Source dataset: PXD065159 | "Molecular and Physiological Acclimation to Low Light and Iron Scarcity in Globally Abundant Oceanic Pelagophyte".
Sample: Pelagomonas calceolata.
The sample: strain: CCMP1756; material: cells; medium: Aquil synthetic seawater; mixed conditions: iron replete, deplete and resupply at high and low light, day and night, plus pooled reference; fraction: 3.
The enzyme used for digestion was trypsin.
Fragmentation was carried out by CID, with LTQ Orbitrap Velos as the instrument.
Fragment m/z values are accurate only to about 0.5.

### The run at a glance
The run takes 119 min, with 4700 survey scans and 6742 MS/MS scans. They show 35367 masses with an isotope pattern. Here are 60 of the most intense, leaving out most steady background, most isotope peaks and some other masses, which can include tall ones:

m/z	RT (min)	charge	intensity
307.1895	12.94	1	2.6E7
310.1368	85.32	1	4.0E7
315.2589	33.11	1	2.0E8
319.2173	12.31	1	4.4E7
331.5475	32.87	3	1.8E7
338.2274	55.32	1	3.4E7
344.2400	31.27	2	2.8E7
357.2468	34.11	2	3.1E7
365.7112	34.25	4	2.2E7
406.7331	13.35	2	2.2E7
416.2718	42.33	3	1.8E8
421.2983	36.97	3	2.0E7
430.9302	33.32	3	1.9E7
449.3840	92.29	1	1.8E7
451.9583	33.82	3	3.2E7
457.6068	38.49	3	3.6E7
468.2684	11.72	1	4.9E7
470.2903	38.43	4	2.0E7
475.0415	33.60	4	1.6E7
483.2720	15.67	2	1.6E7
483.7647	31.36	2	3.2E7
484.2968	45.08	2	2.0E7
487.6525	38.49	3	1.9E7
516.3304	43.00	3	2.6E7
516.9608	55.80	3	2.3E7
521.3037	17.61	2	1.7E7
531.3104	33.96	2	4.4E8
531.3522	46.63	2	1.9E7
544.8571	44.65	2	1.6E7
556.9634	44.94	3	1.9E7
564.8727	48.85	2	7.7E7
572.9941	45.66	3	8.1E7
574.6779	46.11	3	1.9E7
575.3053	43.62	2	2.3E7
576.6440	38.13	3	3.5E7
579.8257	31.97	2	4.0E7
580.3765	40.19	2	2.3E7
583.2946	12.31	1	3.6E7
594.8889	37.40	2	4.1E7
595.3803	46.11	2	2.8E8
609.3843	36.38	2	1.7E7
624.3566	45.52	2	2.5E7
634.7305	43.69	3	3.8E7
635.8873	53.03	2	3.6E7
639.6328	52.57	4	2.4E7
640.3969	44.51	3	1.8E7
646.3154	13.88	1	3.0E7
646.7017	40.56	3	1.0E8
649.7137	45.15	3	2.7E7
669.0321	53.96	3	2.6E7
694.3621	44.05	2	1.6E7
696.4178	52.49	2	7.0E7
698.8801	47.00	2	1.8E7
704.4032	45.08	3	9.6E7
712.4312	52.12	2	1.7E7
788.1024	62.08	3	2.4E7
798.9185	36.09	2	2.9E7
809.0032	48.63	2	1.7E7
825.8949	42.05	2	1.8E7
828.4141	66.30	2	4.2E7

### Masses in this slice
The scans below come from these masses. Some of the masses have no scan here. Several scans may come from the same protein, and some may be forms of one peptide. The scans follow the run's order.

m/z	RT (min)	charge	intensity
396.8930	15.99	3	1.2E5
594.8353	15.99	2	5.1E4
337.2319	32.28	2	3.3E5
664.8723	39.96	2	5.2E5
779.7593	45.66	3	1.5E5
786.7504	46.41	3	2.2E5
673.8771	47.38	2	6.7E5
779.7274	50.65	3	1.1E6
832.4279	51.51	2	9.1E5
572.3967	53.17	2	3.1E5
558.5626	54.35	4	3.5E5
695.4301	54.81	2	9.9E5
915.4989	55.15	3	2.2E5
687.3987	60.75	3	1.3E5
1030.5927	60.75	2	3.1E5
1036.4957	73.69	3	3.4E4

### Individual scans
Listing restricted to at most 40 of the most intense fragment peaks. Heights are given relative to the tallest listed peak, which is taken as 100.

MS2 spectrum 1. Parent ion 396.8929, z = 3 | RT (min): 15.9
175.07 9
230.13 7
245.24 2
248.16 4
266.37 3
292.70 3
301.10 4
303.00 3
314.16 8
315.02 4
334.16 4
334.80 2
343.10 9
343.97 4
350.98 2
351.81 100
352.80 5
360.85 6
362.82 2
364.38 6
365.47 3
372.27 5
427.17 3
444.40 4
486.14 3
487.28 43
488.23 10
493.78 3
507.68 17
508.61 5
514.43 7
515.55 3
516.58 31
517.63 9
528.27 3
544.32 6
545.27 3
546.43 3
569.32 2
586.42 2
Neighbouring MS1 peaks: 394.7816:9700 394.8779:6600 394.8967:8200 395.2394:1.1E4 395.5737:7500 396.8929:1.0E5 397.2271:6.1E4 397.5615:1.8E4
Ranked matches:
1. (tmt)-AADGNSLRR (90%)
Protein: Uncharacterized protein (PECAL_2P07720, A0A8J2WZ86)
Peak assignments: y1+ at 175.07; y3+ at 444.40; y6++ at 351.81; b2+ at 372.27; b3+ at 487.28; b4+ at 544.32; b8++ at 507.68; y2-NH3+ or y5-H2O++ at 314.16; y6-NH3++ or y6-H2O++ at 343.10; b3+ M+1 at 488.23; b4+ M+1 at 545.27

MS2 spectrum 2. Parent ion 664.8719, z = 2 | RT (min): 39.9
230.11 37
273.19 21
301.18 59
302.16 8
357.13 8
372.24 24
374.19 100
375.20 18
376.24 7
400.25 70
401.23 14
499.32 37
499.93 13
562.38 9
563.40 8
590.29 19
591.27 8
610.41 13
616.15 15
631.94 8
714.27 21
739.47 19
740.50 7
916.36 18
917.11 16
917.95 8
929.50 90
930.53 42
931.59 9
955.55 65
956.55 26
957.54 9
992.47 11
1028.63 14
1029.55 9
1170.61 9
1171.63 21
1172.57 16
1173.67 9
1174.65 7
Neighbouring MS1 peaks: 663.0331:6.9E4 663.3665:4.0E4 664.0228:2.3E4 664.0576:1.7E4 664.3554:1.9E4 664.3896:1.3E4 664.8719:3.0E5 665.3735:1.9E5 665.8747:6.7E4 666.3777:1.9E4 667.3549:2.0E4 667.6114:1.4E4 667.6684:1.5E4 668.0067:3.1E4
Ranked matches:
1. (tmt)-AVPIETDAGAR (99%)
Protein: Cytochrome P450 (PECAL_3P26950, A0A8J2SKN8)
Peak assignments: y4+ at 374.19; y6+ at 590.29; y9+ at 929.50; y10+ at 1028.63; b1+ at 301.18; b2+ at 400.25; b4+ at 610.41; b5+ at 739.47; b7+ at 955.55; y4-NH3+ at 357.13; a1+ at 273.19; a2+ at 372.24; y4+ M+1 at 375.20; b2+ M+1 at 401.23; y6+ M+1 at 591.27; b5+ M+1 at 740.50; y9+ M+1 at 930.53; b7+ M+1 at 956.55; y10+ M+1 at 1029.55

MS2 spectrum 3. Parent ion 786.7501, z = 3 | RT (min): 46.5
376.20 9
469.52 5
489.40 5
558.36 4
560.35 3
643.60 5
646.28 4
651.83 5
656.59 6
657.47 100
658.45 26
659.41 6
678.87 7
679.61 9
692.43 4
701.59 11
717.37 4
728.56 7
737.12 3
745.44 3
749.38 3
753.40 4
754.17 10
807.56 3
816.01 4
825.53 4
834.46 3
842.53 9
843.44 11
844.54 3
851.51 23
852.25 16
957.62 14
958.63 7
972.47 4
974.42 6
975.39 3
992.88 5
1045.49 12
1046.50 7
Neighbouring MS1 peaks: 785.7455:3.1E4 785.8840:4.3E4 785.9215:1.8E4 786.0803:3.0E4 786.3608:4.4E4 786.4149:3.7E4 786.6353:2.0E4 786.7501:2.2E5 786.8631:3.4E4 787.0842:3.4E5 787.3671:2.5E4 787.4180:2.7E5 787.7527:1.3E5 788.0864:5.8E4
Ranked matches:
1. (tmt)-AAGEVPAM(ox)TGDGVNDAPALK(tmt) (99%)
Protein: P-type Ca(2+) transporter (PCAL00307_LOCUS8079, A0A7S3ZSM2)
Peak assignments: y1+ at 376.20; y2+ at 489.40; y3+ at 560.35; y5+ at 728.56; y6+ at 843.44; y7+ at 957.62; b4+ at 558.36; b8+ at 972.47; b12++ at 651.83; b13++ at 701.59; b15++ at 816.01; a9+ at 1045.49; y4+ or b5+ at 657.47; b16-H2O++ or y15-H2O++ at 842.53; y15++ or b16++ at 851.51; y6+ M+1 at 844.54; y7+ M+1 at 958.63

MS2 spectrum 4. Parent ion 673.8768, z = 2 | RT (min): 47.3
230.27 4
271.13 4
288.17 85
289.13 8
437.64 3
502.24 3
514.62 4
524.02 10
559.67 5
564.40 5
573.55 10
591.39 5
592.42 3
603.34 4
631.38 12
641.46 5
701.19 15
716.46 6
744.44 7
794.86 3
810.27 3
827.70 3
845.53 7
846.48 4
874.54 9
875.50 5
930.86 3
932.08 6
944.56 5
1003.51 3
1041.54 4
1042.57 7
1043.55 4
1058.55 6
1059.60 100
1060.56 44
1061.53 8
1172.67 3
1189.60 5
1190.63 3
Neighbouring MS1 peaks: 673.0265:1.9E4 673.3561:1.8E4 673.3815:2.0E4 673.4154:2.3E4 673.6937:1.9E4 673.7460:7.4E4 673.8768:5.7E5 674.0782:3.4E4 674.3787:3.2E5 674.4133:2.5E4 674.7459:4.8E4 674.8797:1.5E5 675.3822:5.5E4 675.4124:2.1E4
Ranked matches:
1. (tmt)-NGTELTVDIR (99%)
Protein: Aminomethyltransferase (PECAL_2P10540, A0A8J2SHZ4)
Peak assignments: y2+ at 288.17; y9+ at 1003.51; b4+ at 631.38; b5+ at 744.44; b7+ at 944.56; b8+ at 1059.60; b9+ at 1172.67; y2-NH3+ at 271.13; b8-H2O+ at 1041.54; b8-NH3+ at 1042.57; b8-NH3+ M+1 at 1043.55; b8+ M+1 at 1060.56

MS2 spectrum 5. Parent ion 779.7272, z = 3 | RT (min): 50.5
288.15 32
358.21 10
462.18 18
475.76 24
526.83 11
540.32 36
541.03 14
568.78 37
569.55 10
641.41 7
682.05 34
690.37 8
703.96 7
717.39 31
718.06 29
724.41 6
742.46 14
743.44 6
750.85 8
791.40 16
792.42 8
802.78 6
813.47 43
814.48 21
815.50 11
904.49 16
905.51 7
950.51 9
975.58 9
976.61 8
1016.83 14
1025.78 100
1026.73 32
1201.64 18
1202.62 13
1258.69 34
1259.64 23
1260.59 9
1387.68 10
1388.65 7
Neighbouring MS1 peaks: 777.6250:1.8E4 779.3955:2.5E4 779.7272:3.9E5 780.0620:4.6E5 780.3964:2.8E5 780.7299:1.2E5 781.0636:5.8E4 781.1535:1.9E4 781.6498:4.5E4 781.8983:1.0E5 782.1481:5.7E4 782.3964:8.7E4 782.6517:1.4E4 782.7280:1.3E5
Ranked matches:
1. (tmt)-GAPWTAHEGPEAITSAEDIR (99%)
Protein: Uncharacterized protein (PECAL_6P17570, A0A8J2X7K8)
Peak assignments: y2+ at 288.15; y6+ at 690.37; y7+ at 791.40; y8+ at 904.49; y9+ at 975.58; y11+ at 1201.64; y12+ at 1258.69; y13+ at 1387.68; b2+ at 358.21; b4+ at 641.41; b5+ at 742.46; b6+ at 813.47; b7+ at 950.51; b7++ at 475.76; b8++ at 540.32; b9++ at 568.78; b11++ at 682.05; b12++ at 717.39; b5-H2O+ at 724.41; b18++ or y19++ at 1025.78; b5+ M+1 at 743.44; y7+ M+1 at 792.42; b6+ M+1 at 814.48; y8+ M+1 at 905.51; y11+ M+1 at 1202.62; y12+ M+1 at 1259.64; y13+ M+1 at 1388.65

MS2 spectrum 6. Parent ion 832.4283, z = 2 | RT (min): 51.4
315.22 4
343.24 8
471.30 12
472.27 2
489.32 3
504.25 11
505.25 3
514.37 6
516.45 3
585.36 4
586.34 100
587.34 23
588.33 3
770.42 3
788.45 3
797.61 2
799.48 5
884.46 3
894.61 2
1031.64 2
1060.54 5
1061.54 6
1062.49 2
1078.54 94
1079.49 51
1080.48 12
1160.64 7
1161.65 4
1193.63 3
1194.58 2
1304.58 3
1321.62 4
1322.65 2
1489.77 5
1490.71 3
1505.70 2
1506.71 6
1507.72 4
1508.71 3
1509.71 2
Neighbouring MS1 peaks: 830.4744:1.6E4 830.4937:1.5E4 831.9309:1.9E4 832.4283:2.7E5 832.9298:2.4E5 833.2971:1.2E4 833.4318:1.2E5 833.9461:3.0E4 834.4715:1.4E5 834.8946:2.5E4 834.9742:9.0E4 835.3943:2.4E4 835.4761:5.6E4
Ranked matches:
1. (tmt)-LQDPSNFESIER (99%)
Protein: P-type Ca(2+) transporter (PCAL00307_LOCUS8079, A0A7S3ZSM2)
Peak assignments: y4+ at 504.25; y9+ at 1078.54; y10+ at 1193.63; y11+ at 1321.62; b1+ at 343.24; b2+ at 471.30; b3+ at 586.34; b5+ at 770.42; b6+ at 884.46; b7+ at 1031.64; b8+ at 1160.64; b11+ at 1489.77; y9-H2O+ at 1060.54; y9-NH3+ at 1061.54; y11-NH3+ at 1304.58; a1+ at 315.22; b2+ M+1 at 472.27; y4+ M+1 at 505.25; b3+ M+1 at 587.34; y9-NH3+ M+1 at 1062.49; y9+ M+1 at 1079.49; b8+ M+1 at 1161.65; y10+ M+1 at 1194.58; y11+ M+1 at 1322.65; b11+ M+1 at 1490.71

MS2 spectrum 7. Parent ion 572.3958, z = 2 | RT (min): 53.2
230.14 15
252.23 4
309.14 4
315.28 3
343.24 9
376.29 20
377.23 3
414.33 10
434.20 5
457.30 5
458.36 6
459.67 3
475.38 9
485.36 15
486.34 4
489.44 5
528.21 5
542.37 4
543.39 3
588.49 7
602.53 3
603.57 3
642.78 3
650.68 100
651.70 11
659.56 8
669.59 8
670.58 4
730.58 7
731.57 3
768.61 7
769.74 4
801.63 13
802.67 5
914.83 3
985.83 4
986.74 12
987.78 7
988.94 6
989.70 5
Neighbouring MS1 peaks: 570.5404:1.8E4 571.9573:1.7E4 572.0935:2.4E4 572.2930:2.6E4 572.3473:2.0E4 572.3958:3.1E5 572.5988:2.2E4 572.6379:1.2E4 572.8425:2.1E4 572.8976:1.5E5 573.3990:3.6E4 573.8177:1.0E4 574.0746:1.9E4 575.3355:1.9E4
Ranked matches: not identified

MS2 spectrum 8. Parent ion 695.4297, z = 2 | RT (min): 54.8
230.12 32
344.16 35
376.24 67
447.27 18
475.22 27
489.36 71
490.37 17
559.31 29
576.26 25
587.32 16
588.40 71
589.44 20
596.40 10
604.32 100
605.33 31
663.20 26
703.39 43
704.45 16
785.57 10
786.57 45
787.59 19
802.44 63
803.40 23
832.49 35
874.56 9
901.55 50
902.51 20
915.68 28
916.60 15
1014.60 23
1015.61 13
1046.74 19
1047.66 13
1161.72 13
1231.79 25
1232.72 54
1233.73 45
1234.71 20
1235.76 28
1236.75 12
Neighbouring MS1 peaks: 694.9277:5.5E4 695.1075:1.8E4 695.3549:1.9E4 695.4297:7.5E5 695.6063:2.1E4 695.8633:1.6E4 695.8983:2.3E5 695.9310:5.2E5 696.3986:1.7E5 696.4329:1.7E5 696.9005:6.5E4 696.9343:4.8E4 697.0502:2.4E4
Ranked matches:
1. (tmt)-NMEVVVLK(tmt) (99%)
Protein: Proteasome subunit alpha type (PECAL_4P27230, A0A8J2WPP2)
Peak assignments: y1+ at 376.24; y2+ at 489.36; y3+ at 588.40; y5+ at 786.57; y6+ at 915.68; y7+ at 1046.74; b1+ at 344.16; b2+ at 475.22; b3+ at 604.32; b4+ at 703.39; b5+ at 802.44; b6+ at 901.55; b7+ at 1014.60; b3-NH3+ at 587.32; a2+ at 447.27; a3+ at 576.26; y2+ M+1 at 490.37; y3+ M+1 at 589.44; b3+ M+1 at 605.33; b4+ M+1 at 704.45; y5+ M+1 at 787.59; b5+ M+1 at 803.40; b6+ M+1 at 902.51; y6+ M+1 at 916.60; b7+ M+1 at 1015.61; y7+ M+1 at 1047.66

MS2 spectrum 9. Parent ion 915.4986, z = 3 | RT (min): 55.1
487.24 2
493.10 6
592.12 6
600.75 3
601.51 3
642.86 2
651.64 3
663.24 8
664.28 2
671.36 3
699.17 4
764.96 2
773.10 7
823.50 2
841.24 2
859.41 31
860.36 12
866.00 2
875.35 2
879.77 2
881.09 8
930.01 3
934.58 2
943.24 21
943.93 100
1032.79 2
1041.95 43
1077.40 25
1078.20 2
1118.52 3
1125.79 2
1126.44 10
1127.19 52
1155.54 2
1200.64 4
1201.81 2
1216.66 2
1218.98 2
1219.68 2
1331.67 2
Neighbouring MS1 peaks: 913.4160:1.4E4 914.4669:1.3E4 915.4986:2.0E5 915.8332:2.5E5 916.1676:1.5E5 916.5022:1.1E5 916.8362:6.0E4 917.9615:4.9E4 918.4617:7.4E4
Ranked matches:
1. (tmt)-IQSLSDNNVTLNK(tmt)PVAVGQDSS (99%)
Protein: Fe2OG dioxygenase domain-containing protein (PECAL_5P16830, A0A8J2SUU1)
Peak assignments: y5+ at 493.10; y6+ at 592.12; y7+ at 663.24; y9+ at 859.41; y10+ at 1216.66; y13++ at 773.10; b4+ at 671.36; b9+ at 1200.64; b12++ at 764.96; b13++ at 943.93; b15++ at 1041.95; b16++ at 1077.40; b17++ at 1126.44; b19++ at 1219.68; y7+ M+1 at 664.28; y9+ M+1 at 860.36; b9+ M+1 at 1201.81

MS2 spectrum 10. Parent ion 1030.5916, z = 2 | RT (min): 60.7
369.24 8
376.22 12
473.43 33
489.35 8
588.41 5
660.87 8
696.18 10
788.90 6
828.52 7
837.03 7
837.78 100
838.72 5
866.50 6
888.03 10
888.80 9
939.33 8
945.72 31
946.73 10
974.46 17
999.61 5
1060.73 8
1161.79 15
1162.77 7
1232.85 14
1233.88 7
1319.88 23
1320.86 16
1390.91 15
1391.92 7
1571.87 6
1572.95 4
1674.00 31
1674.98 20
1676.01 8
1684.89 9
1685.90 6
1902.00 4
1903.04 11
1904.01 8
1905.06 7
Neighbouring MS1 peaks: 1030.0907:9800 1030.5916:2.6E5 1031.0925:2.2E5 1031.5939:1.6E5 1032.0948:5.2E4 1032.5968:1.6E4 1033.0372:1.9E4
Ranked matches:
1. (ac)-AATTPWASATDK(tmt)VLK(tmt) (99%)
Protein: P-type Ca(2+) transporter (PCAL00307_LOCUS8079, A0A7S3ZSM2)
Peak assignments: y1+ at 376.22; y2+ at 489.35; y3+ at 588.41; y4+ at 945.72; y5+ at 1060.73; y6+ at 1161.79; y7+ at 1232.85; y8+ at 1319.88; y9+ at 1390.91; y9++ at 696.18; y10++ at 788.90; y11+ at 1674.00; y11++ at 837.78; y12++ at 888.03; y14++ at 974.46; b13+ at 1571.87; b14+ at 1684.89; b4-H2O+ at 369.24; y4+ M+1 at 946.73; y6+ M+1 at 1162.77; y7+ M+1 at 1233.88; y8+ M+1 at 1320.86; y9+ M+1 at 1391.92; b13+ M+1 at 1572.95; y11+ M+1 at 1674.98; b14+ M+1 at 1685.90

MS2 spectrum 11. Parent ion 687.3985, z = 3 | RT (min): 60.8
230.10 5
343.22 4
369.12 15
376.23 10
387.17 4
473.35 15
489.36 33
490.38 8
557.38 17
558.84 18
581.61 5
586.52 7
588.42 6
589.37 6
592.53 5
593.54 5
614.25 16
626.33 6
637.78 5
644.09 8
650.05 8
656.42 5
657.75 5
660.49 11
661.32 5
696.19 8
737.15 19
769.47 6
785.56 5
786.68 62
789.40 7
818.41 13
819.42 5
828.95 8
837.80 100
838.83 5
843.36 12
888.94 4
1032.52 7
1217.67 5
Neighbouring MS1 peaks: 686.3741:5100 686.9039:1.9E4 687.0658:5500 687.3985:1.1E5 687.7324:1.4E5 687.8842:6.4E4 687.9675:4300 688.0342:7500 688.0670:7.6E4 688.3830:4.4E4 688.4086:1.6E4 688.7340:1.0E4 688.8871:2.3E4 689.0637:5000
The same neutral mass as scan 10, at another charge and at about the same time. Shared peaks include scan 10's y1+, y2+, y3+, y9++ and y11++.
Ranked matches:
1. (ac)-AATTPWASATDK(tmt)VLK(tmt) (99%)
Protein: P-type Ca(2+) transporter (PCAL00307_LOCUS8079, A0A7S3ZSM2)
Peak assignments: y1+ at 376.23; y2+ at 489.36; y3+ at 588.42; y4++ at 473.35; y6++ at 581.61; y8++ at 660.49; y9++ at 696.19; y11++ at 837.80; y12+++ at 592.53; y13+++ at 626.33; y14+++ at 650.05; b4+ at 387.17; b12++ at 737.15; b13++ at 786.68; b14++ at 843.36; b4-H2O+ at 369.12; y11-NH3++ or y11-H2O++ at 828.95; y2+ M+1 at 490.38

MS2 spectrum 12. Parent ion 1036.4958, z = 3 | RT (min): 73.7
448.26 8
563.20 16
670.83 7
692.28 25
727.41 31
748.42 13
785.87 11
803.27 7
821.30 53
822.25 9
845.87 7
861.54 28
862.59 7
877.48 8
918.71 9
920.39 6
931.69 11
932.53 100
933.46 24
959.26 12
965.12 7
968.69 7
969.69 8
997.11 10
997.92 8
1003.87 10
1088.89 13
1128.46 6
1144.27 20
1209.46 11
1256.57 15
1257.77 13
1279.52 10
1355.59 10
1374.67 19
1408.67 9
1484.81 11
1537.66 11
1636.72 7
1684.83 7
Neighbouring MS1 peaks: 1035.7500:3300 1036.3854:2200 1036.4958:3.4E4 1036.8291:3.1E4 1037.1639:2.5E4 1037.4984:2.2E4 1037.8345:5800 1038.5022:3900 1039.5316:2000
Ranked matches:
1. (tmt)-VSGGAFLAPVETLVEEDEDVEEDSGER (99%)
Protein: Dynamin-type G domain-containing protein (PECAL_2P20480, A0A8J2WUM3)
Peak assignments: y4+ at 448.26; y5+ at 563.20; y6+ at 692.28; y7+ at 821.30; y8+ at 920.39; y11+ at 1279.52; y12+ at 1408.67; y13+ at 1537.66; y14+ at 1636.72; y19++ at 1088.89; b6+ at 748.42; b7+ at 861.54; b8+ at 932.53; b14++ at 785.87; b20++ at 1144.27; y7-H2O+ at 803.27; b13-H2O++ at 727.41; y7+ M+1 at 822.25; b7+ M+1 at 862.59; b8+ M+1 at 933.46

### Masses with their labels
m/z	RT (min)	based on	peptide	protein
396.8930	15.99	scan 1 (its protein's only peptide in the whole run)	(tmt)-AADGNSLRR	Uncharacterized protein (A0A8J2WZ86) (rests on one peptide)
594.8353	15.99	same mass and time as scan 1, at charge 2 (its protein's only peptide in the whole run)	(tmt)-AADGNSLRR	Uncharacterized protein (A0A8J2WZ86) (rests on one peptide)
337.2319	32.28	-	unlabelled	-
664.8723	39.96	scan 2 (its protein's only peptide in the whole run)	(tmt)-AVPIETDAGAR	Cytochrome P450 (A0A8J2SKN8) (rests on one peptide)
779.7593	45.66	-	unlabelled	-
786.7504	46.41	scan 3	(tmt)-AAGEVPAM(ox)TGDGVNDAPALK(tmt)	P-type Ca(2+) transporter (A0A7S3ZSM2)
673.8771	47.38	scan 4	(tmt)-NGTELTVDIR	Aminomethyltransferase (A0A8J2SHZ4)
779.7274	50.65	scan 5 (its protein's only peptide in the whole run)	(tmt)-GAPWTAHEGPEAITSAEDIR	Uncharacterized protein (A0A8J2X7K8) (rests on one peptide)
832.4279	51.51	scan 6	(tmt)-LQDPSNFESIER	P-type Ca(2+) transporter (A0A7S3ZSM2)
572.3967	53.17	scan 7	unlabelled	-
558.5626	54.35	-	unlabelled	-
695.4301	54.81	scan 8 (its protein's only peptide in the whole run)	(tmt)-NMEVVVLK(tmt)	Proteasome subunit alpha type (A0A8J2WPP2) (rests on one peptide)
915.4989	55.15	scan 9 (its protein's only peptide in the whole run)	(tmt)-IQSLSDNNVTLNK(tmt)PVAVGQDSS	Fe2OG dioxygenase domain-containing protein (A0A8J2SUU1) (rests on one peptide)
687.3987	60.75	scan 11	(ac)-AATTPWASATDK(tmt)VLK(tmt)	P-type Ca(2+) transporter (A0A7S3ZSM2)
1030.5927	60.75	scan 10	(ac)-AATTPWASATDK(tmt)VLK(tmt)	P-type Ca(2+) transporter (A0A7S3ZSM2)
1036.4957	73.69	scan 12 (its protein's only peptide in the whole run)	(tmt)-VSGGAFLAPVETLVEEDEDVEEDSGER	Dynamin-type G domain-containing protein (A0A8J2WUM3) (rests on one peptide)

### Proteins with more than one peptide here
- Scans 3, 6, 10 and 11: 3 peptides of P-type Ca(2+) transporter (PCAL00307_LOCUS8079, A0A7S3ZSM2). These scans cover residues 2-16, 563-574 and 681-700 of its 1013 residues.